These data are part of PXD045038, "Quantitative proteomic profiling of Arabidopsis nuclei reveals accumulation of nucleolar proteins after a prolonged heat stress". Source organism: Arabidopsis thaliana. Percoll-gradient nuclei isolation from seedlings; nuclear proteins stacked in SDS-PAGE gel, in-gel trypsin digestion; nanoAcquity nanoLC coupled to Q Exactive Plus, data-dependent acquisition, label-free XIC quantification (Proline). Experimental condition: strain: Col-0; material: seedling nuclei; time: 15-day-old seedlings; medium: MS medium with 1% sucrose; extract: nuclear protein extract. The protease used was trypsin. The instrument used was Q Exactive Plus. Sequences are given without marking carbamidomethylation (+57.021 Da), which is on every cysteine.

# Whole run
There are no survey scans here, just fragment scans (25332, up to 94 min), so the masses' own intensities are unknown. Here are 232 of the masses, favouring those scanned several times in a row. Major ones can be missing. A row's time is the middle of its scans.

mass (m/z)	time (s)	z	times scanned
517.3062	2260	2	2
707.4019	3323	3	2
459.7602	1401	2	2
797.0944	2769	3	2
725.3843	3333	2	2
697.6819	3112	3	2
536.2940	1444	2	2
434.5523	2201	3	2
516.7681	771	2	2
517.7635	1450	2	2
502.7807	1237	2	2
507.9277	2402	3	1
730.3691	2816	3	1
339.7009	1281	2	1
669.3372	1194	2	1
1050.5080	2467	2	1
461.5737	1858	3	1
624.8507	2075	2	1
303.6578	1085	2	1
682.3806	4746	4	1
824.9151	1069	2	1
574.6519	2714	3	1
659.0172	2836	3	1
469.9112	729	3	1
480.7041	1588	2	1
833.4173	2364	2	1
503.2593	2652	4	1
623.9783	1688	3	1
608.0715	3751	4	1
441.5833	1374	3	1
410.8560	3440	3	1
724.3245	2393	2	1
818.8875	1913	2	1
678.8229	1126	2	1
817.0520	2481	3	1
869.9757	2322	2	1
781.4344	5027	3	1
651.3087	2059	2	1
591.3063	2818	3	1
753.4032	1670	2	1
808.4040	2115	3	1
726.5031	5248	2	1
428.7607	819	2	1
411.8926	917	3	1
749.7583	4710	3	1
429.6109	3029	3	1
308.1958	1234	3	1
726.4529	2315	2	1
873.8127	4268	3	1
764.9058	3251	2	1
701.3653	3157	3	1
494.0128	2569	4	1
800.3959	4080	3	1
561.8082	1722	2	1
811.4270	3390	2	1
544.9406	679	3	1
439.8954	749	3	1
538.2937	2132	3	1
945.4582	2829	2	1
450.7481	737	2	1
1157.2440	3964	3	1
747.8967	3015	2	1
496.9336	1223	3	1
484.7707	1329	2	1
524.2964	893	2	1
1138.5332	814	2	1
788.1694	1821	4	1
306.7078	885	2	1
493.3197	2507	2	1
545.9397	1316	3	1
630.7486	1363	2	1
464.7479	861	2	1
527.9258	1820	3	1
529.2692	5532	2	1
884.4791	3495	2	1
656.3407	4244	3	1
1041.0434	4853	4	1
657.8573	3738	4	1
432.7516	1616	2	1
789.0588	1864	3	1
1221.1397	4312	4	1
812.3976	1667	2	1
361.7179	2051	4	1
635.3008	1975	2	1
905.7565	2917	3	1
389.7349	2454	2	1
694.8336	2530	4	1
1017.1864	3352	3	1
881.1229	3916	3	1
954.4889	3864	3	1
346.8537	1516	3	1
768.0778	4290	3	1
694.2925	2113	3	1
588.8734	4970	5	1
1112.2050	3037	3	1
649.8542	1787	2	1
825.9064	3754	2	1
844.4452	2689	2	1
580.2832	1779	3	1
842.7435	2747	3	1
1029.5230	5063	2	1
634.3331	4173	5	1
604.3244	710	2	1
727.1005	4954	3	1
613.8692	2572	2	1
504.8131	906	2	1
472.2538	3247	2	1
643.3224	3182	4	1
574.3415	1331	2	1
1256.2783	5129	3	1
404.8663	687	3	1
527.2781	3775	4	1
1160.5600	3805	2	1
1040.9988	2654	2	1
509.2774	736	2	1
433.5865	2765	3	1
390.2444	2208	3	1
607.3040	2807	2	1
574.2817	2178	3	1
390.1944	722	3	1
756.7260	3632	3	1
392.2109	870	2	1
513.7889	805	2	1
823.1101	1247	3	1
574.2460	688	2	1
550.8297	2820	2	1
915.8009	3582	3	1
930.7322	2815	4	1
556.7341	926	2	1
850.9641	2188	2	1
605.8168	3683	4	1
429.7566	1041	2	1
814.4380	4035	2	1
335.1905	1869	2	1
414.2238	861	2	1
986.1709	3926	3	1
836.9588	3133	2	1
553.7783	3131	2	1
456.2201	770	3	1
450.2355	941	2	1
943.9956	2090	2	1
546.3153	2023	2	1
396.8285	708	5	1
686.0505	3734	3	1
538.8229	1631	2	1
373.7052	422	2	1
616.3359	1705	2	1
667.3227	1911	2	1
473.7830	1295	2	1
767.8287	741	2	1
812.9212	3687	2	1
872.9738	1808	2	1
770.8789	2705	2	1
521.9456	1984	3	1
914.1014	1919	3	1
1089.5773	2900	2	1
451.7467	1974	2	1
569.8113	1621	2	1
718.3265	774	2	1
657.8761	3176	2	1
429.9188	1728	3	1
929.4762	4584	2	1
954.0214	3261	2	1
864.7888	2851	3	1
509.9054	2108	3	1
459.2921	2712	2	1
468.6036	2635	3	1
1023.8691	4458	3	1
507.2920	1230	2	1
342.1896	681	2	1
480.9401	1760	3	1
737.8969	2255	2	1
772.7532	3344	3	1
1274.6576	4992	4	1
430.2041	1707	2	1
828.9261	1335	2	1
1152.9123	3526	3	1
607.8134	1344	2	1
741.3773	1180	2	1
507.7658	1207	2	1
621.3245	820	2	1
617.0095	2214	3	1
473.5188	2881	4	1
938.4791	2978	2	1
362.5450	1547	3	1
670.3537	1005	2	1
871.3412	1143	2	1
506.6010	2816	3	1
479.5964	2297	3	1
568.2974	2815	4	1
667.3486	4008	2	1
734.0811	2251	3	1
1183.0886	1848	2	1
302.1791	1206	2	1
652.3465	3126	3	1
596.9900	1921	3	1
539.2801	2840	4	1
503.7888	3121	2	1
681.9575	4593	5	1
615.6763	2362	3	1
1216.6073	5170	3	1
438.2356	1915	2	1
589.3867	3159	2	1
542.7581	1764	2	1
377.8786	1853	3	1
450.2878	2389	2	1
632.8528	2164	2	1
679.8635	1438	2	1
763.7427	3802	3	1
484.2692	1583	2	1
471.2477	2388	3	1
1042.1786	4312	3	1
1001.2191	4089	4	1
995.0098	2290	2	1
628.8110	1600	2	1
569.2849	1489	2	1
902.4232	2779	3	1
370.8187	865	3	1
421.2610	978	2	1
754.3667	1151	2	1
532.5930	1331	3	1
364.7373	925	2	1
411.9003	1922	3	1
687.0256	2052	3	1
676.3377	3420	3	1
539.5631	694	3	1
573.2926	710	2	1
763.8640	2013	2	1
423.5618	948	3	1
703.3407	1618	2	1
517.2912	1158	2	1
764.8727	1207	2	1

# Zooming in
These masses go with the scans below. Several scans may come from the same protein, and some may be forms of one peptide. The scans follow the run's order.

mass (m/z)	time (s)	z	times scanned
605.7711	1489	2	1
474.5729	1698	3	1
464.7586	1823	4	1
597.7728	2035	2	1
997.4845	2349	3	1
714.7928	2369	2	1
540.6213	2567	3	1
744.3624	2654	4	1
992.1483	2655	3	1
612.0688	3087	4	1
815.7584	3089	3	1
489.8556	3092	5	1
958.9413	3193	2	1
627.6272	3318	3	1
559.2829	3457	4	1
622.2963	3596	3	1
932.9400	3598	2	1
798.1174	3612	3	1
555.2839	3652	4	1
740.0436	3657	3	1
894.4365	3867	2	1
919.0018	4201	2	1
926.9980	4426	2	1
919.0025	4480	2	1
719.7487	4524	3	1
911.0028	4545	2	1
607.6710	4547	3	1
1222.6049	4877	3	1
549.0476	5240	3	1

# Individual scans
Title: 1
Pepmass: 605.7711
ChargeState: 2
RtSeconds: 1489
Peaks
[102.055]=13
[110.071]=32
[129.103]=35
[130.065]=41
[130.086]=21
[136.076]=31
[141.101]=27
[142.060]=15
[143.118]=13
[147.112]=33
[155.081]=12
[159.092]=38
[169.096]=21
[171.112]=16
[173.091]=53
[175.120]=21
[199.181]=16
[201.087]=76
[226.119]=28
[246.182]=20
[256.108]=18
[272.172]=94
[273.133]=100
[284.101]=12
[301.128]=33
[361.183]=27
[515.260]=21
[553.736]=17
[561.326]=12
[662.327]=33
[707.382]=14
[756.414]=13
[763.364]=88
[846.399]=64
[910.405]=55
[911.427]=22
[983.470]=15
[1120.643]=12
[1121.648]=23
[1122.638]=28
Proposed peptide: NWM(+15.99)TFNEPR, probability 0.99
From: Beta-glucosidase 44 (BGLU44, Q9LV33) (or a close relative)
Fragment matches: a2 at 273.133 | y2 at 272.172 | y6 at 763.364 | y7 at 910.405 | W immonium at 159.092 | y5 at 662.327 | b2 at 301.128 | y1 at 175.120 | y4 at 515.260 | E immonium at 102.055 | b2-NH3 at 284.101

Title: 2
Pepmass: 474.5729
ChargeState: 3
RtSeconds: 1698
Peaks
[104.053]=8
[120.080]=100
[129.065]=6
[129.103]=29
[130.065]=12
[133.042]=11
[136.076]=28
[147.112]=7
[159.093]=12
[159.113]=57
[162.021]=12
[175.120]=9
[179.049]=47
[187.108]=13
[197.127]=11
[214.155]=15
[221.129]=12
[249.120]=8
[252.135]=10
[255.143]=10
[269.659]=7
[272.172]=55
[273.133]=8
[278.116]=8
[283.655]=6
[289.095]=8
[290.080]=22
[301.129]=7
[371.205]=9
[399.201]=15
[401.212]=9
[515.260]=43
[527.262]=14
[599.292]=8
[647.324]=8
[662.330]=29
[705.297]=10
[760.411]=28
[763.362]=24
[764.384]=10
Compared with scan 1, this peptide measures about 211.17 Da heavier. The peaks in common include that scan's y1, y2, y4, y5 and y6.
Proposed peptide: VKNWMTFNEPR, probability 0.99
From: Beta-glucosidase 44 (BGLU44, Q9LV33) (or a close relative)
Fragment matches: F immonium at 120.080 | y2 at 272.172 | y4 at 515.260 | y5 at 662.330 | y6 at 763.362 | W immonium at 159.093 | y2-NH3 at 255.143 | y1 at 175.120 | y3 at 401.212 | M immonium at 104.053 | internal NW-CO at 273.133 | internal NW at 301.129

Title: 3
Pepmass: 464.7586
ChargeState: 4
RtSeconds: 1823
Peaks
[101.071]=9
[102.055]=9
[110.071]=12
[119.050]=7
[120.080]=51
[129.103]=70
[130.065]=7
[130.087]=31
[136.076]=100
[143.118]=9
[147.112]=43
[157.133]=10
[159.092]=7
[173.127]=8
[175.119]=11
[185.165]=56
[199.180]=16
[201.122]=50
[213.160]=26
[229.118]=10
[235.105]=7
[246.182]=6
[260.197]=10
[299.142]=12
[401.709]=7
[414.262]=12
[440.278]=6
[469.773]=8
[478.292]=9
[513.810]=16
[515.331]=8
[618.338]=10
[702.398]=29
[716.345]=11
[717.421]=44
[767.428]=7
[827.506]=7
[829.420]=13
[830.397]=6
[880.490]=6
Proposed peptide: YYKDFLAQGVRPSALK, probability 0.90
From: Beta-glucosidase 21 (BGLU21, Q9C525)
Fragment matches: Y immonium at 136.076 | y1-H2O at 129.103 | F immonium at 120.080 | y4-NH3++ at 201.122 | y1 at 147.112 | y1-NH3 at 130.087 | y10++ at 513.810 | a2 at 299.142 | y8++ at 414.262 | y2 at 260.197 | y9++ at 478.292 | Q immonium at 101.071 | y9-NH3++ at 469.773 | y8 at 827.506 | b6 at 830.397

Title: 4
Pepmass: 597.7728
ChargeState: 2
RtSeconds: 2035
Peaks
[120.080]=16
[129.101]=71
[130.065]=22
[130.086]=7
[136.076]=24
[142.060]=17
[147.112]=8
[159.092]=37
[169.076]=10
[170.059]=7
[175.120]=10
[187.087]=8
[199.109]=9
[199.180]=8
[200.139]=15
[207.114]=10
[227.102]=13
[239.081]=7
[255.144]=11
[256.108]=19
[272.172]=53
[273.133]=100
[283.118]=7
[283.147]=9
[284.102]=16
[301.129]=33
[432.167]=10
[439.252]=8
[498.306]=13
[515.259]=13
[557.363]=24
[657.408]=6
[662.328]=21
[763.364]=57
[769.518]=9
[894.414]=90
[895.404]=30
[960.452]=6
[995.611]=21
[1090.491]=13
Compared with scan 1, this peptide measures about 16.00 Da lighter. Recurring here: that scan's b2, y1, y2, y4, y5 and y6. Moved by the same mass: that scan's y7 to 894.414.
Proposed peptide: NWMTFNEPR, probability 0.99
From: Beta-glucosidase 44 (BGLU44, Q9LV33) (or a close relative)
Fragment matches: a2 at 273.133 | y7 at 894.414 | y6 at 763.364 | y2 at 272.172 | W immonium at 159.092 | b2 at 301.129 | y5 at 662.328 | F immonium at 120.080 | b2-NH3 at 284.102 | internal EP at 227.102 | y4 at 515.259 | y2-NH3 at 255.144 | b3 at 432.167 | y1 at 175.120 | internal EP-CO at 199.109 | b2-H2O at 283.118

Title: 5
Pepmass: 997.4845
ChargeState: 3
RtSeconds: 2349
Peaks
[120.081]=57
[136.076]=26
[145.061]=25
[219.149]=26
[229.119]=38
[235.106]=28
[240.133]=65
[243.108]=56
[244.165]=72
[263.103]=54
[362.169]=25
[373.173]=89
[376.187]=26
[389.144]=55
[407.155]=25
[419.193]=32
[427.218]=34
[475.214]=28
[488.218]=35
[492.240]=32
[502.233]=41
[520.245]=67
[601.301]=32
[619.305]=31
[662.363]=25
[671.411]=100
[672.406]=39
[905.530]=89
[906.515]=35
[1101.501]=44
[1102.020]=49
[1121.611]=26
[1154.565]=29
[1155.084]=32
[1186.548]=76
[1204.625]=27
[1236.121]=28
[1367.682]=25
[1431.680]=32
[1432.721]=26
Proposed peptide: GSIDFVGINQYTTYYM(+15.99)SEPHPTTKPK, probability 0.90
From: Beta-glucosidase 44 (BGLU44, Q9LV33)
Fragment matches: y6 at 671.411 | y8 at 905.530 | b4 at 373.173 | y20++ at 1186.548 | y2 at 244.165 | b5 at 520.245 | b3-H2O at 240.133 | F immonium at 120.081 | internal NQ at 243.108 | internal DF at 263.103 | y18++ at 1101.501 | b5-H2O at 502.233 | internal ID at 229.119 | y12 at 1431.680 | internal DFVG at 419.193 | b6-H2O at 601.301 | b6 at 619.305 | y20-CH4SO++ at 1154.565 | internal DF-CO at 235.106 | y21++ at 1236.121 | Y immonium at 136.076 | internal IDF at 376.187 | y10 at 1121.611 | internal DFV at 362.169 | internal PHPTTK at 662.363 | b2 at 145.061

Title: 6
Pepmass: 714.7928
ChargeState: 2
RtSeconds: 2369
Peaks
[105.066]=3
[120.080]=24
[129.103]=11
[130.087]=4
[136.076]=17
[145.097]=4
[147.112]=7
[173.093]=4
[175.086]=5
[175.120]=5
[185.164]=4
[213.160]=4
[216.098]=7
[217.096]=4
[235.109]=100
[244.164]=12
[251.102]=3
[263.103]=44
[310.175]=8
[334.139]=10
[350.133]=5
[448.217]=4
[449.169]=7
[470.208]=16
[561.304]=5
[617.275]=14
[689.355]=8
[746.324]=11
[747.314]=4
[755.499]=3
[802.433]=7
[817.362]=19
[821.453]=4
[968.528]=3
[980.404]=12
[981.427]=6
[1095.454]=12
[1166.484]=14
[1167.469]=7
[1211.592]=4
Proposed peptide: DFADYAEFCYK, probability 0.99
From: Beta-glucosidase 44 (BGLU44, Q9LV33)
Fragment matches: a2 at 235.109 | b2 at 263.103 | F immonium at 120.080 | y6 at 817.362 | Y immonium at 136.076 | y3 at 470.208 | y4 at 617.275 | y9 at 1166.484 | y7 at 980.404 | y8 at 1095.454 | y5 at 746.324 | y1-H2O at 129.103 | b3 at 334.139 | y2 at 310.175 | b4 at 449.169 | y1 at 147.112 | internal ADY at 350.133 | y1-NH3 at 130.087

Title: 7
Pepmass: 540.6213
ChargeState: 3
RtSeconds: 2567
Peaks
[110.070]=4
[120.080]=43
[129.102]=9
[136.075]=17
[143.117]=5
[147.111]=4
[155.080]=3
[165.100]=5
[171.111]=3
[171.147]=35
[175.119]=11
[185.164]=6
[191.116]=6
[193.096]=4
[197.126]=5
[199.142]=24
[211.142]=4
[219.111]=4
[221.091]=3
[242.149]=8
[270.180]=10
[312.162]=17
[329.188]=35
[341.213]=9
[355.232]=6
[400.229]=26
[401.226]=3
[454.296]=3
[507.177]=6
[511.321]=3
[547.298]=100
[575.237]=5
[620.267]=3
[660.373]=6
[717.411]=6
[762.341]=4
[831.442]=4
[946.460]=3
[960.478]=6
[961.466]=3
Proposed peptide: VVAALGYDNGIFAPGR, probability 0.99
From: Beta-glucosidase 44 (BGLU44, Q9LV33) (or a close relative)
Fragment matches: y5 at 547.298 | F immonium at 120.080 | a2 at 171.147 | y3 at 329.188 | y4 at 400.229 | b2 at 199.142 | y3-NH3 at 312.162 | Y immonium at 136.075 | y1 at 175.119 | b3 at 270.180 | b4 at 341.213 | internal VAA at 242.149 | internal FA-CO at 191.116 | b10 at 960.478 | y7 at 717.411 | internal VAAL at 355.232 | y6 at 660.373 | y3++ at 165.100 | internal VA-CO at 143.117 | y8 at 831.442 | internal FA at 219.111 | internal GY-CO at 193.096 | b5 at 454.296 | internal VA at 171.111 | internal GY at 221.091 | y9 at 946.460 | internal PG at 155.080 | b6 at 511.321

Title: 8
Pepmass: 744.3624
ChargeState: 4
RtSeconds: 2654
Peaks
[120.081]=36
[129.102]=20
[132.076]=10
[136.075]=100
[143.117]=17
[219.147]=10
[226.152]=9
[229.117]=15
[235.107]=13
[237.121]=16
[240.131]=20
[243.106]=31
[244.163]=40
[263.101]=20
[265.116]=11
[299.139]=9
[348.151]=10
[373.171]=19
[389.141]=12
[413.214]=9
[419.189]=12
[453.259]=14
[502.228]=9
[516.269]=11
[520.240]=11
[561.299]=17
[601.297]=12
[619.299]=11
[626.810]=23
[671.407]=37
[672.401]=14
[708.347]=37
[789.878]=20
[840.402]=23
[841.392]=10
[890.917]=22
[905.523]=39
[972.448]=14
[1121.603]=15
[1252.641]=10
Against scan 5, this peptide measures about 16.01 Da lighter. Shared peaks include that scan's b4, b5, b6, y2, y6, y8 and y10.
Proposed peptide: GSIDFVGINQYTTYYMSEPHPTTKPK, probability 0.99
From: Beta-glucosidase 44 (BGLU44, Q9LV33)
Fragment matches: Y immonium at 136.075 | y2 at 244.163 | y8 at 905.523 | y6 at 671.407 | y12++ at 708.347 | F immonium at 120.081 | internal NQ at 243.106 | y14++ at 840.402 | y11++ at 626.810 | y15++ at 890.917 | y1-H2O at 129.102 | y13++ at 789.878 | b3-H2O at 240.131 | internal DF at 263.101 | b4 at 373.171 | y10++ at 561.299 | internal YT-CO at 237.121 | internal ID at 229.117 | y10 at 1121.603 | y8++ at 453.259 | y16++ at 972.448 | internal DF-CO at 235.107 | b6-H2O at 601.297 | internal DFVG at 419.189 | internal YT at 265.116 | b5 at 520.240 | b6 at 619.299 | y11 at 1252.641 | y2-H2O at 226.152 | b5-H2O at 502.228 | internal GINQ at 413.214

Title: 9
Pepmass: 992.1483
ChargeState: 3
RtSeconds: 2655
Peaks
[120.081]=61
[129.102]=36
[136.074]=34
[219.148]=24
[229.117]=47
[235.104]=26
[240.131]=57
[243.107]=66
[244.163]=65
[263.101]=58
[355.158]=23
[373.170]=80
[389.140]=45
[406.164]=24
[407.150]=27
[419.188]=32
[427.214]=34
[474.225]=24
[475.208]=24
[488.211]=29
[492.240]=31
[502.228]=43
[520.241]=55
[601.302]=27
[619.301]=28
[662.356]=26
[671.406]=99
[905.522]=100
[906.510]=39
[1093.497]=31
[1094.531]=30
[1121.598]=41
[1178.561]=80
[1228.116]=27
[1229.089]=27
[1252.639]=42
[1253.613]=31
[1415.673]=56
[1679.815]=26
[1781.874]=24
The same neutral mass as scan 8, in a different charge state and at about the same time. The peaks in common include that scan's b4, b5, b6, y2, y6, y8, y10 and y11.
Proposed peptide: GSIDFVGINQYTTYYMSEPHPTTKPK, probability 0.90
From: Beta-glucosidase 44 (BGLU44, Q9LV33)
Fragment matches: y8 at 905.522 | y6 at 671.406 | b4 at 373.170 | y20++ at 1178.561 | internal NQ at 243.107 | y2 at 244.163 | F immonium at 120.081 | internal DF at 263.101 | b3-H2O at 240.131 | y12 at 1415.673 | b5 at 520.241 | internal ID at 229.117 | b5-H2O at 502.228 | y11 at 1252.639 | y10 at 1121.598 | y1-H2O at 129.102 | Y immonium at 136.074 | internal DFVG at 419.188 | y18++ at 1093.497 | a5 at 492.240 | b6 at 619.301 | b6-H2O at 601.302 | y21++ at 1228.116 | y14 at 1679.815 | internal PHPTTK at 662.356 | b4-H2O at 355.158

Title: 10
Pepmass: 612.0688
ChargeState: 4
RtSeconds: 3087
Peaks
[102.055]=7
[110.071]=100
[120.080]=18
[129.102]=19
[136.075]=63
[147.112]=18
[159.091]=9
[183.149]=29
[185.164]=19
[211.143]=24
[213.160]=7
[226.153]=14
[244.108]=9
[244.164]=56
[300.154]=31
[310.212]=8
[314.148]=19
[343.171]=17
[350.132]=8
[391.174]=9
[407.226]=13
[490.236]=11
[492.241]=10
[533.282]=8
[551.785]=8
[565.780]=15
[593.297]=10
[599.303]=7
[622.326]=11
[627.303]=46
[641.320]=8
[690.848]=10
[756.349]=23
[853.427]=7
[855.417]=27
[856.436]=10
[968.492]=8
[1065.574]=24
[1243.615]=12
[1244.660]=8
Proposed peptide: ARDFHIGWFIHPLVYGEYPK, probability 0.99
From: Beta-glucosidase 44 (BGLU44, Q9LV33)
Fragment matches: H immonium at 110.071 | Y immonium at 136.075 | y2 at 244.164 | b5 at 627.303 | internal PL-CO at 183.149 | y7 at 855.417 | internal PL at 211.143 | y9 at 1065.574 | y6 at 756.349 | internal LV-CO at 185.164 | y1-H2O at 129.102 | b5++ at 314.148 | F immonium at 120.080 | y1 at 147.112 | b3 at 343.171 | b9++ at 565.780 | y2-H2O at 226.153 | y3 at 407.226 | b10 at 1243.615 | b4 at 490.236 | b10++ at 622.326 | b11++ at 690.848 | b8++ at 492.241 | y5 at 593.297 | W immonium at 159.091 | internal GWF at 391.174 | internal GW at 244.108 | y8 at 968.492 | y9++ at 533.282 | internal PLV at 310.212 | internal YGE at 350.132 | E immonium at 102.055 | internal LV at 213.160 | y14++ at 853.427 | a5 at 599.303

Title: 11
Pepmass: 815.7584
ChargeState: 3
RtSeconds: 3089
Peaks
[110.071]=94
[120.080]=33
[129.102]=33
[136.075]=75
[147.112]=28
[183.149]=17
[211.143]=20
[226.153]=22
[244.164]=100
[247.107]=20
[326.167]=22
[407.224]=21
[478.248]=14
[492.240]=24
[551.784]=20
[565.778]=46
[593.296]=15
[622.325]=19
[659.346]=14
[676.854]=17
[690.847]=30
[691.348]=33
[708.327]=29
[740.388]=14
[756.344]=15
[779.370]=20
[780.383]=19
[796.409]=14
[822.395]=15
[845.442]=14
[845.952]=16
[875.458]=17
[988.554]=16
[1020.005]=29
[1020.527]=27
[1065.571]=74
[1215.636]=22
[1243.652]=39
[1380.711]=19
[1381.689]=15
The same neutral mass as scan 10, in a different charge state and at about the same time. Recurring here: that scan's b10++, b11++, y1, y2, y3, y5, y6 and y9.
Proposed peptide: ARDFHIGWFIHPLVYGEYPK, probability 0.99
From: Beta-glucosidase 44 (BGLU44, Q9LV33)
Fragment matches: y2 at 244.164 | H immonium at 110.071 | Y immonium at 136.075 | y9 at 1065.571 | b9++ at 565.778 | b10 at 1243.652 | b11++ iso1 at 691.348 | F immonium at 120.080 | y1-H2O at 129.102 | b11++ at 690.847 | b17++ at 1020.005 | y1 at 147.112 | b8++ at 492.240 | a10 at 1215.636 | y2-H2O at 226.153 | y3 at 407.224 | internal PL at 211.143 | b7-NH3 at 780.383 | b11 at 1380.711 | b10++ at 622.325 | internal PL-CO at 183.149 | b14++ iso1 at 845.952 | y6 at 756.344 | y5 at 593.296 | b6 at 740.388 | b14++ at 845.442

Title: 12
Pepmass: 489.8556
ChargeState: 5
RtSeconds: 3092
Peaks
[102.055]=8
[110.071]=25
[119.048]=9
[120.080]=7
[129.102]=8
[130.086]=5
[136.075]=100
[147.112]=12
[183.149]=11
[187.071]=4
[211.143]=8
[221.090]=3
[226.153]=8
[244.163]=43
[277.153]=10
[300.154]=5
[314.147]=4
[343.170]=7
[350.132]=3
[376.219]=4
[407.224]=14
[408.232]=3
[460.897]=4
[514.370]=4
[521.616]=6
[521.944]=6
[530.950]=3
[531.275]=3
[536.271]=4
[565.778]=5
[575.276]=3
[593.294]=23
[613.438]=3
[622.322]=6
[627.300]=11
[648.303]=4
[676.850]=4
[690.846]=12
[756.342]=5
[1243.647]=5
Same neutral mass as scan 10, in a different charge state and at about the same time. Recurring here: scan 10's b9++, b10++, b11++, y1, y2, y3, y5 and y6.
Proposed peptide: ARDFHIGWFIHPLVYGEYPK, probability 0.99
From: Beta-glucosidase 44 (BGLU44, Q9LV33)
Fragment matches: Y immonium at 136.075 | y2 at 244.163 | H immonium at 110.071 | y5 at 593.294 | y3 at 407.224 | y1 at 147.112 | b11++ at 690.846 | internal PL-CO at 183.149 | b5 at 627.300 | y1-H2O at 129.102 | internal PL at 211.143 | E immonium at 102.055 | y2-H2O at 226.153 | F immonium at 120.080 | b3 at 343.170 | b10++ at 622.322 | b9++ at 565.778 | y6 at 756.342 | b10 at 1243.647 | y1-NH3 at 130.086 | internal LVY at 376.219 | b11+++ at 460.897 | y4 at 536.271 | internal GE at 187.071 | b5++ at 314.147 | y5-H2O at 575.276 | internal YGE at 350.132 | internal YG at 221.090 | b13+++ at 530.950

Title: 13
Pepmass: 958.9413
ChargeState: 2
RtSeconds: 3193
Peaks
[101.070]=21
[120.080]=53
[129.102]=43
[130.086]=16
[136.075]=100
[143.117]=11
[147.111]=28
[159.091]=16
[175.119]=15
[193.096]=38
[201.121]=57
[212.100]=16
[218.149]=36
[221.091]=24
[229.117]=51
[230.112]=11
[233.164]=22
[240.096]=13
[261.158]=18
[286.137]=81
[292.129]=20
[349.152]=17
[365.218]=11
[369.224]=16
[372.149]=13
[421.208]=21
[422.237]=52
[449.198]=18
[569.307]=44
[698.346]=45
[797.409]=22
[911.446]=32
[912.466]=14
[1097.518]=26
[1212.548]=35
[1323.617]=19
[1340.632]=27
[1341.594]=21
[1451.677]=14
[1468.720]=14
Proposed peptide: DLGYQQDWNVEFGFAK, probability 0.99
From: Beta-glucosidase 44 (BGLU44, Q9LV33)
Fragment matches: Y immonium at 136.075 | b3 at 286.137 | a2 at 201.121 | F immonium at 120.080 | y4 at 422.237 | b2 at 229.117 | y6 at 698.346 | y5 at 569.307 | y1-H2O at 129.102 | internal GY-CO at 193.096 | y2 at 218.149 | y10 at 1212.548 | y8 at 911.446 | y1 at 147.111 | y11 at 1340.632 | y9 at 1097.518 | internal GY at 221.091 | y7 at 797.409 | a4 at 421.208 | Q immonium at 101.070 | internal YQ at 292.129 | y11-NH3 at 1323.617 | b4 at 449.198 | internal GYQ at 349.152 | W immonium at 159.091 | y1-NH3 at 130.086 | y12-NH3 at 1451.677 | internal QQD at 372.149 | y3 at 365.218

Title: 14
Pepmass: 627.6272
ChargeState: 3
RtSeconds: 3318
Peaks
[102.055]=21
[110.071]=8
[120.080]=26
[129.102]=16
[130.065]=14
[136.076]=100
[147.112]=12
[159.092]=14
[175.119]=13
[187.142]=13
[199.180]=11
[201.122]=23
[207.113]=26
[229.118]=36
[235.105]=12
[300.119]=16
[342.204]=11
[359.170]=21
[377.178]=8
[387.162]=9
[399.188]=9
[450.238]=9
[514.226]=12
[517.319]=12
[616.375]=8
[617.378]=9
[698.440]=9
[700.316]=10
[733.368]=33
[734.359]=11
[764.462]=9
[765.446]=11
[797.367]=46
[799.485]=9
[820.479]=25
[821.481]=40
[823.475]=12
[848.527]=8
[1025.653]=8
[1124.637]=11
Proposed peptide: AYSSWLYNVPWGM(+15.99)YK, probability 0.90
From: Beta-glucosidase 44 (BGLU44, Q9LV33)
Fragment matches: Y immonium at 136.076 | y6 at 797.367 | y6-CH4SO at 733.368 | a2 at 207.113 | y1-H2O at 129.102 | W immonium at 159.092 | y4 at 514.226 | b2 at 235.105 | y1 at 147.112 | y5 at 700.316 | y6++ at 399.188

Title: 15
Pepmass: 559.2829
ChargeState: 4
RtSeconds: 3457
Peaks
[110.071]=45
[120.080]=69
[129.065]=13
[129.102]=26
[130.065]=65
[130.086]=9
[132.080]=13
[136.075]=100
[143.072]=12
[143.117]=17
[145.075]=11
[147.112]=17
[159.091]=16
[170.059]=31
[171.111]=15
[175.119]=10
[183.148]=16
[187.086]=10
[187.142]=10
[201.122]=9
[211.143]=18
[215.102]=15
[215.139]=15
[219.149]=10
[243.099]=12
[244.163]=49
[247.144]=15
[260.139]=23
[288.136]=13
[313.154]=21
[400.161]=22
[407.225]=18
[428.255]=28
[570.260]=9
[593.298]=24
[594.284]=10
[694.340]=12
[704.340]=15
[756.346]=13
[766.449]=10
Proposed peptide: DFHIGW(+15.99)FIHPLVYGEYPK, probability 0.25; or DFHIGWFIH(+15.99)PLVYGEYPK, probability 0.10; or other, probability 0.65
Too few site-determining ions to place the modification firmly.
From: Beta-glucosidase 44 (BGLU44, Q9LV33), if the peptide is right
Fragment matches (first sequence): Y immonium at 136.075 | F immonium at 120.080 | y2 at 244.163 | H immonium at 110.071 | y1-H2O at 129.102 | y5 at 593.298 | b3 at 400.161 | y3 at 407.225 | internal PL at 211.143 | internal IG-CO at 143.117 | y1 at 147.112 | internal PL-CO at 183.148 | W immonium at 159.091 | internal IG at 171.111 | y6 at 756.346 | y1-NH3 at 130.086 | b5 at 570.260

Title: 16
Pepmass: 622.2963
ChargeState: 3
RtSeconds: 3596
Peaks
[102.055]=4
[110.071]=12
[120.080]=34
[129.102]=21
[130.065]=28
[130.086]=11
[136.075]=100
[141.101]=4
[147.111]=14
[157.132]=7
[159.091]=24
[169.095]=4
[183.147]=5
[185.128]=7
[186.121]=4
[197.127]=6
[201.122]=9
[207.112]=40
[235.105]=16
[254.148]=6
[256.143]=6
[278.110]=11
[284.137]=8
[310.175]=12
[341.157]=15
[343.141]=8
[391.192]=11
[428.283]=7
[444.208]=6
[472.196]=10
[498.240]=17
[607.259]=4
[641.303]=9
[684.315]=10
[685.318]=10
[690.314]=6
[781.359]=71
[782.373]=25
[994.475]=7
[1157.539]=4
Relative to scan 14, this peptide measures about 15.99 Da lighter. The peaks in common include that scan's b2 and y1. Moved by the same mass, divided by the ion's charge: scan 14's y4 to 498.240, y5 to 684.315, y6 to 781.359, y6++ to 391.192.
Proposed peptide: AYSSWLYNVPWGMYK, probability 0.99
From: Beta-glucosidase 44 (BGLU44, Q9LV33)
Fragment matches: Y immonium at 136.075 | y6 at 781.359 | a2 at 207.112 | W immonium at 159.091 | y1-H2O at 129.102 | y4 at 498.240 | b2 at 235.105 | internal PWG at 341.157 | y1 at 147.111 | y2 at 310.175 | y1-NH3 at 130.086 | y6++ at 391.192 | internal YN at 278.110 | internal PWGM at 472.196 | y5 at 684.315 | internal PW at 284.137 | y8 at 994.475 | b6-H2O at 690.314 | internal PW-CO at 256.143 | internal VP at 197.127 | y9 at 1157.539

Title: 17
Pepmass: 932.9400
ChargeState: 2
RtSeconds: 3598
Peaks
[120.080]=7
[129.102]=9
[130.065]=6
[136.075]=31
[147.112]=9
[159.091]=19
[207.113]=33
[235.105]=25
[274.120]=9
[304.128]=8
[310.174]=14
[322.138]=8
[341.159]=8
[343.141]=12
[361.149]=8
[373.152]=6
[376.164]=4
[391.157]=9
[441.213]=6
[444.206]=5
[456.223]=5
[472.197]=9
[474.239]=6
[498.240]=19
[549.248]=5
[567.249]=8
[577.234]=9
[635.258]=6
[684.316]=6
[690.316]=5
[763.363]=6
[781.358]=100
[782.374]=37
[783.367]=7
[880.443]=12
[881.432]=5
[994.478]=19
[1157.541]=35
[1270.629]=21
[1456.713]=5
Same neutral mass as scan 16, at another charge and at about the same time. Shared peaks include that scan's b2, y1, y2, y4, y5, y6, y8 and y9.
Proposed peptide: AYSSWLYNVPWGMYK, probability 0.99
From: Beta-glucosidase 44 (BGLU44, Q9LV33)
Fragment matches: y6 at 781.358 | y9 at 1157.541 | a2 at 207.113 | Y immonium at 136.075 | b2 at 235.105 | y10 at 1270.629 | y8 at 994.478 | W immonium at 159.091 | y4 at 498.240 | y2 at 310.174 | y7 at 880.443 | internal SSW-H2O at 343.141 | b5-H2O at 577.234 | b4-H2O at 391.157 | internal PWGM at 472.197 | y1 at 147.112 | internal SW at 274.120 | y1-H2O at 129.102 | b3 at 322.138 | internal SSW at 361.149 | internal PWG at 341.159 | b3-H2O at 304.128 | internal PWGMY at 635.258 | y3 at 441.213 | y12-H2O++ at 763.363 | y5 at 684.316 | b6-H2O at 690.316 | y11 at 1456.713

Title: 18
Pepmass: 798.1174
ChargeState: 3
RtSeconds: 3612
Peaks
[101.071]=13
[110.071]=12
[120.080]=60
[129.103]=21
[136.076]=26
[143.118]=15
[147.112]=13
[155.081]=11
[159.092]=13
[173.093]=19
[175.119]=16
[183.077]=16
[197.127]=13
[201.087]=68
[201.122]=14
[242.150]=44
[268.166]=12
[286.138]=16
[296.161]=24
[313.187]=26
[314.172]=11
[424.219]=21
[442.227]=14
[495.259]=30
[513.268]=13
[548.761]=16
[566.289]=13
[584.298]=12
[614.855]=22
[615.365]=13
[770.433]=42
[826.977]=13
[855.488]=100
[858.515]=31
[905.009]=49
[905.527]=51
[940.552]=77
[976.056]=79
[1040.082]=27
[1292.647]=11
Proposed peptide: EALQAAVGLPVDRDVPVIGFIGR, probability 0.99
From: Granule-bound starch synthase 1, chloroplastic/amyloplastic (GBSS1, Q9MAQ0)
Fragment matches: y16++ at 855.488 | y19++ at 976.056 | y18++ at 940.552 | b2 at 201.087 | F immonium at 120.080 | y17++ at 905.009 | internal LQ at 242.150 | y14++ at 770.433 | y8 at 858.515 | b5-H2O at 495.259 | y20++ at 1040.082 | internal ALQ at 313.187 | b3-H2O at 296.161 | y11++ at 614.855 | b4-H2O at 424.219 | a2 at 173.093 | y1 at 175.119 | b2-H2O at 183.077 | b4 at 442.227 | Q immonium at 101.071 | y15++ at 826.977 | b6-H2O at 566.289 | b5 at 513.268 | internal PV at 197.127 | b6 at 584.298 | internal GLP at 268.166 | b3 at 314.172

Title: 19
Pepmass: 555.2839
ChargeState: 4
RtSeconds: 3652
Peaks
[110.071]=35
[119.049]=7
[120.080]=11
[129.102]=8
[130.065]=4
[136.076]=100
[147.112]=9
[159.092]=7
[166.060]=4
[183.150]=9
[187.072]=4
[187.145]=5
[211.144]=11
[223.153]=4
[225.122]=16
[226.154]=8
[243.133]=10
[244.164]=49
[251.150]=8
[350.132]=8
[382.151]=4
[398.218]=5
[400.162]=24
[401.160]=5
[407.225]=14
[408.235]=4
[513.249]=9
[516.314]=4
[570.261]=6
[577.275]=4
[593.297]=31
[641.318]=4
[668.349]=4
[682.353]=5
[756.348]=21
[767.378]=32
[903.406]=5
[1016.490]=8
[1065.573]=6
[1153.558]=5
Compared with scan 12, this peptide measures about 227.14 Da lighter. Recurring here: scan 12's y1, y2, y3 and y5. Shifted by that mass, divided by the ion's charge: scan 12's b5 to 400.162 (b3 here), b10 to 1016.490 (b8 here), b11++ to 577.275 (b9++ here).
Proposed peptide: DFHIGWFIHPLVYGEYPK, probability 0.99
From: Beta-glucosidase 44 (BGLU44, Q9LV33)
Fragment matches: Y immonium at 136.076 | y2 at 244.164 | H immonium at 110.071 | y5 at 593.297 | b3 at 400.162 | b6 at 756.348 | y3 at 407.225 | F immonium at 120.080 | internal PL at 211.144 | y1 at 147.112 | b4 at 513.249 | internal PL-CO at 183.150 | internal HI at 251.150 | b8 at 1016.490 | y1-H2O at 129.102 | internal YGE at 350.132 | y2-H2O at 226.154 | W immonium at 159.092 | y9 at 1065.573 | b5 at 570.261 | b9 at 1153.558 | internal FHI at 398.218 | b11++ at 682.353 | b7 at 903.406 | internal HI-CO at 223.153 | internal GE at 187.072 | b3-H2O at 382.151 | b9++ at 577.275

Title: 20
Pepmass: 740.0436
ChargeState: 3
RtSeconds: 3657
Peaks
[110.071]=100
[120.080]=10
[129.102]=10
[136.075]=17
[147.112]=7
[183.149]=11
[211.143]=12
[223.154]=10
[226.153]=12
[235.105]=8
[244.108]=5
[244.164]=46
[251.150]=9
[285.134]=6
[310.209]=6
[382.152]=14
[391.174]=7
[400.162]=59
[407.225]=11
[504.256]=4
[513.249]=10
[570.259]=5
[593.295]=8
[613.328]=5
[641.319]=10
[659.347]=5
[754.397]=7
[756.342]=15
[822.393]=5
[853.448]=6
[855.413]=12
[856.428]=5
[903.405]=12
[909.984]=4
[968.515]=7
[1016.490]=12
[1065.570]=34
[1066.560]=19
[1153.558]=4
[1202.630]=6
The same neutral mass as scan 19, in a different charge state and at about the same time. Shared peaks include that scan's b7, b8, b9, y1, y2, y3, y5 and y9.
Proposed peptide: DFHIGWFIHPLVYGEYPK, probability 0.99
From: Beta-glucosidase 44 (BGLU44, Q9LV33)
Fragment matches: H immonium at 110.071 | b3 at 400.162 | y2 at 244.164 | y9 at 1065.570 | Y immonium at 136.075 | b6 at 756.342 | b3-H2O at 382.152 | b8 at 1016.490 | b7 at 903.405 | internal PL at 211.143 | y7 at 855.413 | y2-H2O at 226.153 | internal PL-CO at 183.149 | y3 at 407.225 | internal HI-CO at 223.154 | b4 at 513.249 | y1-H2O at 129.102 | F immonium at 120.080 | internal HI at 251.150 | a2 at 235.105 | y5 at 593.295 | y1 at 147.112 | internal GWF at 391.174 | y8 at 968.515 | y10 at 1202.630 | internal FH at 285.134 | y14++ at 853.448 | internal GW at 244.108 | b5 at 570.259 | b9 at 1153.558 | y15++ at 909.984

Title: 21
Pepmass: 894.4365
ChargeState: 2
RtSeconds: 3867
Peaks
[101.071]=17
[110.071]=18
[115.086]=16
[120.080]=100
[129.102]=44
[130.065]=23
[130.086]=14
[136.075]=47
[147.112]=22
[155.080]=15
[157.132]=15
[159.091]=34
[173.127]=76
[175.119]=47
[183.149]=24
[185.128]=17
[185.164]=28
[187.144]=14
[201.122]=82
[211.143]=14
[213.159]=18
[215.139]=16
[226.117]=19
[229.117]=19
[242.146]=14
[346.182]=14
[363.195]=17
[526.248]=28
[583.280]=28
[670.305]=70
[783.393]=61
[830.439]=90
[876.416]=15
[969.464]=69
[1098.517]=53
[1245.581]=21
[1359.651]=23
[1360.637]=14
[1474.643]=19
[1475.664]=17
Proposed peptide: SLLDNFEWLSGYTSR, probability 0.99
From: Beta-glucosidase 44 (BGLU44, Q9LV33) (or a close relative)
Fragment matches: F immonium at 120.080 | b2 at 201.122 | a2 at 173.127 | y6 at 670.305 | y8 at 969.464 | y7 at 783.393 | y9 at 1098.517 | y1 at 175.119 | Y immonium at 136.075 | W immonium at 159.091 | b5-NH3 at 526.248 | y5 at 583.280 | y10 at 1245.581 | internal LD at 229.117 | y12 at 1474.643 | y3 at 363.195

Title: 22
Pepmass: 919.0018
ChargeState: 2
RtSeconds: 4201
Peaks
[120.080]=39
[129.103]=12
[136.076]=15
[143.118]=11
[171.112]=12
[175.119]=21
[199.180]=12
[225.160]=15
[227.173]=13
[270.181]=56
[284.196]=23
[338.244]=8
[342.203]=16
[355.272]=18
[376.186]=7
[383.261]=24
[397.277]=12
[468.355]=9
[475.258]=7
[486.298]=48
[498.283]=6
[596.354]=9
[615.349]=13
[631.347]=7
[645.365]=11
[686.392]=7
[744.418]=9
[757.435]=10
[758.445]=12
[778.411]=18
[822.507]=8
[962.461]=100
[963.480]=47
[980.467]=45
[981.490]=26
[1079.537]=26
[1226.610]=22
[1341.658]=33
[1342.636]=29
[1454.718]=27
Proposed peptide: VGILLDFVW(+15.99)YEPLTR, probability 0.90
From: Beta-glucosidase 44 (BGLU44, Q9LV33)
Fragment matches: y7-H2O at 962.461 | b3 at 270.181 | y4 at 486.298 | y7 at 980.467 | F immonium at 120.080 | y10 at 1341.658 | y11 at 1454.718 | y8 at 1079.537 | b4 at 383.261 | internal GIL at 284.196 | y9 at 1226.610 | y1 at 175.119 | y6 at 778.411 | internal LLD at 342.203 | Y immonium at 136.076 | y5 at 615.349 | internal IL at 227.173 | b7 at 758.445 | internal IL-CO at 199.180 | a2 at 129.103 | internal GI at 171.112 | internal GILL at 397.277 | internal GI-CO at 143.118 | internal LDF at 376.186

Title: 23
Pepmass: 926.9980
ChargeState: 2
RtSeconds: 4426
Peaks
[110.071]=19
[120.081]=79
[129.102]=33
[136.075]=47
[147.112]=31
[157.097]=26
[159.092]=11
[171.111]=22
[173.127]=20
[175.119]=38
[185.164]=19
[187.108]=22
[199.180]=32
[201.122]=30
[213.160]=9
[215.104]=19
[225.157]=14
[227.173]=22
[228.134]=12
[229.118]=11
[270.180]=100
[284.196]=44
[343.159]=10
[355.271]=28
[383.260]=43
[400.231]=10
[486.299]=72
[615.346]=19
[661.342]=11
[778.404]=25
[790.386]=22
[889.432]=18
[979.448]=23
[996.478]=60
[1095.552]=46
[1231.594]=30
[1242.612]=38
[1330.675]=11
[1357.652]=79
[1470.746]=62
Relative to scan 22, this peptide measures about 15.99 Da heavier. The peaks in common include scan 22's b3, b4, y1, y4, y5 and y6. Shifted by that mass: that scan's y7 to 996.478, y8 to 1095.552, y9 to 1242.612, y10 to 1357.652.
Proposed peptide: VGILLDFVW(+31.99)YEPLTR, probability 0.90
From: Beta-glucosidase 44 (BGLU44, Q9LV33)
Fragment matches: b3 at 270.180 | y10 at 1357.652 | F immonium at 120.081 | y4 at 486.299 | y11 at 1470.746 | y7 at 996.478 | Y immonium at 136.075 | y8 at 1095.552 | internal GIL at 284.196 | b4 at 383.260 | y1 at 175.119 | y9 at 1242.612 | a2 at 129.102 | internal IL-CO at 199.180 | internal LD-CO at 201.122 | a4 at 355.271 | b2 at 157.097 | y6 at 778.404 | y7-NH3 at 979.448 | internal IL at 227.173 | internal GI at 171.111 | y5 at 615.346 | internal LD at 229.118 | W immonium at 159.092

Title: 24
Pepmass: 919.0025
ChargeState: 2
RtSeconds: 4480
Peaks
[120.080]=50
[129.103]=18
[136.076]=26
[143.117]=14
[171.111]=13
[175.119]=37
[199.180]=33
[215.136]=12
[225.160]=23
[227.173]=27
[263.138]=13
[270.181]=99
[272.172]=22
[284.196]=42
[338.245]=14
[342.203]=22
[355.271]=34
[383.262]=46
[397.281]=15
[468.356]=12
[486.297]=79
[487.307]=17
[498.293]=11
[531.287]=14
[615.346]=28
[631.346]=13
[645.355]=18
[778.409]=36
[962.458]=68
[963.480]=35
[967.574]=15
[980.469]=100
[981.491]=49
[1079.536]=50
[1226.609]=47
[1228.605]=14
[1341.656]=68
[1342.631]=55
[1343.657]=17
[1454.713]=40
Same precursor as scan 22, but 5 min later. The peaks in common include that scan's y4, y5, y6, y7, y8, y9, y10 and y11.
Proposed peptide: VGILLDFVW(+15.99)YEPLTR, probability 0.90
From: Beta-glucosidase 44 (BGLU44, Q9LV33)
Fragment matches: y7 at 980.469 | b3 at 270.181 | y4 at 486.297 | y7-H2O at 962.458 | y10 at 1341.656 | F immonium at 120.080 | y8 at 1079.536 | y9 at 1226.609 | b4 at 383.262 | internal GIL at 284.196 | y11 at 1454.713 | y1 at 175.119 | y6 at 778.409 | internal IL-CO at 199.180 | y5 at 615.346 | internal IL at 227.173 | Y immonium at 136.076 | a2 at 129.103 | internal GILL at 397.281 | internal GI-CO at 143.117 | internal GI at 171.111 | internal LT at 215.136

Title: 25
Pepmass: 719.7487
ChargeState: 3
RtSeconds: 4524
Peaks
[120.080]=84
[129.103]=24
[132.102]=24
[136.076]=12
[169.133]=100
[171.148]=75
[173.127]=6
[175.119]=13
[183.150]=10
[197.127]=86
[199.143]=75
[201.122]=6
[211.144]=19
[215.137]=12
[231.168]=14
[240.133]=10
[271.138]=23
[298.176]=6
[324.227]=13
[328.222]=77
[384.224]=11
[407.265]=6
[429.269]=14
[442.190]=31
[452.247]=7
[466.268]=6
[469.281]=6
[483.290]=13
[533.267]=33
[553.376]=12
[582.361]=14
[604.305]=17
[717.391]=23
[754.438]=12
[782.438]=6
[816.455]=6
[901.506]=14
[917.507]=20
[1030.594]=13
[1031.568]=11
Proposed peptide: VVVGNIEAFFSNKPLLTPVL, probability 0.90
From: Glycerate dehydrogenase (At2g45630, A0A654FCS2)
Fragment matches: internal PV-CO at 169.133 | internal PV at 197.127 | F immonium at 120.080 | y3 at 328.222 | a2 at 171.148 | b2 at 199.143 | y1 at 132.102 | internal VGN at 271.138 | internal PL at 211.144 | b6 at 582.361 | y2 at 231.168 | y4 at 429.269 | internal PLL at 324.227 | internal LT at 215.137 | a8 at 754.438 | internal VGNI at 384.224 | internal PL-CO at 183.150 | b5-NH3 at 452.247 | internal TPV at 298.176 | b5 at 469.281 | b8 at 782.438

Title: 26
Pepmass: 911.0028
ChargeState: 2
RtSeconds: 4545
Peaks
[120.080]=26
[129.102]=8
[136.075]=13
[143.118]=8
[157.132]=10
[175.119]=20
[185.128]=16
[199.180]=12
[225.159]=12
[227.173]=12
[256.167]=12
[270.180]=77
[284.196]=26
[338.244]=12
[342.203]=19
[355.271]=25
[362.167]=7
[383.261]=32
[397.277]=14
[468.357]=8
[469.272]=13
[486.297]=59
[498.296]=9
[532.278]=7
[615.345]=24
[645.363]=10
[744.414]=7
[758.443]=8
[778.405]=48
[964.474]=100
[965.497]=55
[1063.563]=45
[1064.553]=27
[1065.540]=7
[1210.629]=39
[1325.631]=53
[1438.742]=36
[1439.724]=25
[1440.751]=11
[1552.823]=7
Relative to scan 22, this peptide measures about 16.00 Da lighter. Shared peaks include scan 22's b3, b4, b7, y1, y4, y5 and y6. Moved by the same mass: that scan's y7 to 964.474, y9 to 1210.629, y10 to 1325.631, y11 to 1438.742.
Proposed peptide: VGILLDFVWYEPLTR, probability 0.99
From: Beta-glucosidase 44 (BGLU44, Q9LV33)
Fragment matches: y7 at 964.474 | b3 at 270.180 | y4 at 486.297 | y10 at 1325.631 | y6 at 778.405 | y8 at 1063.563 | y9 at 1210.629 | y11 at 1438.742 | b4 at 383.261 | F immonium at 120.080 | internal GIL at 284.196 | a4 at 355.271 | y5 at 615.345 | y1 at 175.119 | internal LLD at 342.203 | internal GILL at 397.277 | Y immonium at 136.075 | y4-NH3 at 469.272 | internal IL-CO at 199.180 | internal IL at 227.173 | a2 at 129.102 | b7 at 758.443 | y8++ at 532.278

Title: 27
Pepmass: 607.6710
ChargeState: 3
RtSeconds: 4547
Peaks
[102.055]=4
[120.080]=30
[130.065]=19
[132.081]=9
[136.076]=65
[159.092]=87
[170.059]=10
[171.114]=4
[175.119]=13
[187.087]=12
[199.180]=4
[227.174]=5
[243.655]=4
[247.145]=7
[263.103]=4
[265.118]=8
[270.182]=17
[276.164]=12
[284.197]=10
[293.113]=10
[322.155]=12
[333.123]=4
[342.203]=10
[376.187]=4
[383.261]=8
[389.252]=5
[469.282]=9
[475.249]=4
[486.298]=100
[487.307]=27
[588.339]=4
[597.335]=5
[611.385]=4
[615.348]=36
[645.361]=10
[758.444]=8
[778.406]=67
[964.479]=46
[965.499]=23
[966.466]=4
Same neutral mass as scan 26, at another charge and at about the same time. Shared peaks include scan 26's b3, b4, b7, y1, y4, y5, y6 and y7.
Proposed peptide: VGILLDFVWYEPLTR, probability 0.99
From: Beta-glucosidase 44 (BGLU44, Q9LV33)
Fragment matches: y4 at 486.298 | W immonium at 159.092 | y6 at 778.406 | Y immonium at 136.076 | y7 at 964.479 | y5 at 615.348 | F immonium at 120.080 | b3 at 270.182 | y1 at 175.119 | y2 at 276.164 | internal GIL at 284.197 | internal LLD at 342.203 | internal YE at 293.113 | y4-NH3 at 469.282 | internal YE-CO at 265.118 | b4 at 383.261 | b7 at 758.444 | internal FV at 247.145 | internal IL at 227.174 | y3 at 389.252 | y5-H2O at 597.335 | E immonium at 102.055 | internal LDF at 376.187 | internal IL-CO at 199.180 | y4++ at 243.655 | internal GI at 171.114 | internal DF at 263.103 | b6 at 611.385

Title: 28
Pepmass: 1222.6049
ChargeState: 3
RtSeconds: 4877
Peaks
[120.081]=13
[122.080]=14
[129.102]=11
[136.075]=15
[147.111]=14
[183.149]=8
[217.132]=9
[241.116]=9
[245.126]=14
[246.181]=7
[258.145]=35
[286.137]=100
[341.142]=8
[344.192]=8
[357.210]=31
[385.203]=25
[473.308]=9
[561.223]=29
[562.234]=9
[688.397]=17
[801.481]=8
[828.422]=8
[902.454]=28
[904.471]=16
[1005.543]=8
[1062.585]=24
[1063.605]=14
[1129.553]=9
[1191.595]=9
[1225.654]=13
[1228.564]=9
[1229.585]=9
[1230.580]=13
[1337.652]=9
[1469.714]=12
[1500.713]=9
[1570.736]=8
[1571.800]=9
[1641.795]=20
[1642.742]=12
Proposed peptide: N(+0.98)GIVPFVTVFHWDTPQDLEDEYGGFLSQNIVK, probability 0.85; or other, probability 0.15
From: Beta-glucosidase 21 (BGLU21, Q9C525)
Fragment matches: b3 at 286.137 | a3 at 258.145 | a4 at 357.210 | b4 at 385.203 | y10 at 1062.585 | y6 at 688.397 | Y immonium at 136.075 | y1 at 147.111 | internal PF at 245.126 | y11 at 1225.654 | F immonium at 120.081 | y13 at 1469.714 | y1-H2O at 129.102 | y4 at 473.308 | internal PF-CO at 217.132 | y12-NH3 at 1337.652 | internal VPF at 344.192 | y7 at 801.481 | internal PQD at 341.142 | y2 at 246.181

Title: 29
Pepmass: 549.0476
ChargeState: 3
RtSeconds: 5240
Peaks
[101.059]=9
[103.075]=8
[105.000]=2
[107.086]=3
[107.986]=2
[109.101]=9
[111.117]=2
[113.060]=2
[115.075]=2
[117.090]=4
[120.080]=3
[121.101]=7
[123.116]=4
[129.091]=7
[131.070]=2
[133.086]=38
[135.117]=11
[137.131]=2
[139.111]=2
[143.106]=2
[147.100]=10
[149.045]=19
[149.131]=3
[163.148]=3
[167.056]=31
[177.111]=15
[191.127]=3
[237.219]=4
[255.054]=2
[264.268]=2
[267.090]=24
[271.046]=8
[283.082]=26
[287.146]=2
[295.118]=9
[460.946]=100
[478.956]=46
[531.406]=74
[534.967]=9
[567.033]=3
Proposed peptide: unidentified

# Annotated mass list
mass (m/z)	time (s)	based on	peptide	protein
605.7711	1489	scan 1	NWM(+15.99)TFNEPR	BGLU44 (or a close relative)
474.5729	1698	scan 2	VKNWMTFNEPR	BGLU44 (or a close relative)
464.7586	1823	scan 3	YYKDFLAQGVRPSALK	BGLU21
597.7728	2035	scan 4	NWMTFNEPR	BGLU44 (or a close relative)
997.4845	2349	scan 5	GSIDFVGINQYTTYYM(+15.99)SEPHPTTKPK	BGLU44
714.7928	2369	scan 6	DFADYAEFCYK	BGLU44
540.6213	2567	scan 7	VVAALGYDNGIFAPGR	BGLU44 (or a close relative)
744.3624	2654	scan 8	GSIDFVGINQYTTYYMSEPHPTTKPK	BGLU44
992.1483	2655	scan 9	GSIDFVGINQYTTYYMSEPHPTTKPK	BGLU44
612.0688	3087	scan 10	ARDFHIGWFIHPLVYGEYPK	BGLU44
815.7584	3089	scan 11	ARDFHIGWFIHPLVYGEYPK	BGLU44
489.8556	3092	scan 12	ARDFHIGWFIHPLVYGEYPK	BGLU44
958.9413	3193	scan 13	DLGYQQDWNVEFGFAK	BGLU44
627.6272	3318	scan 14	AYSSWLYNVPWGM(+15.99)YK	BGLU44
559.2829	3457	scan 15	DFHIGW(+15.99)FIHPLVYGEYPK (only a guess)	BGLU44, if the peptide is right
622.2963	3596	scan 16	AYSSWLYNVPWGMYK	BGLU44
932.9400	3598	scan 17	AYSSWLYNVPWGMYK	BGLU44
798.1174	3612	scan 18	EALQAAVGLPVDRDVPVIGFIGR	GBSS1
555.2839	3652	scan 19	DFHIGWFIHPLVYGEYPK	BGLU44
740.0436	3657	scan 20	DFHIGWFIHPLVYGEYPK	BGLU44
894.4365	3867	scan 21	SLLDNFEWLSGYTSR	BGLU44 (or a close relative)
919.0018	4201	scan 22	VGILLDFVW(+15.99)YEPLTR	BGLU44
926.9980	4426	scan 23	VGILLDFVW(+31.99)YEPLTR	BGLU44
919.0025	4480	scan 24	VGILLDFVW(+15.99)YEPLTR	BGLU44
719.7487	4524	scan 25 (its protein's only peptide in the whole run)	VVVGNIEAFFSNKPLLTPVL	Glycerate dehydrogenase (A0A654FCS2) (rests on one peptide)
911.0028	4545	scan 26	VGILLDFVWYEPLTR	BGLU44
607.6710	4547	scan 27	VGILLDFVWYEPLTR	BGLU44
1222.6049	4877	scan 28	N(+0.98)GIVPFVTVFHWDTPQDLEDEYGGFLSQNIVK	BGLU21
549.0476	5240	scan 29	unlabelled	-

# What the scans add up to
- Scans 1, 2, 4, 5, 6, 7, 8, 9, 10, 11, 12, 13, 14, 16, 17, 19, 20, 21, 22, 23, 24, 26 and 27: 11 peptides of Beta-glucosidase 44 (BGLU44, Q9LV33). These scans cover residues 181-191, 197-223, 270-284, 295-314, 337-378, 387-401 and 467-481 of its 512 residues. 4 of the peptides could also come from a close relative. Scan 15 may belong here too.
- Scans 3 and 28: 2 peptides of Beta-glucosidase 21 (BGLU21, Q9C525). These scans cover residues 148-179 and 505-520 of its 524 residues.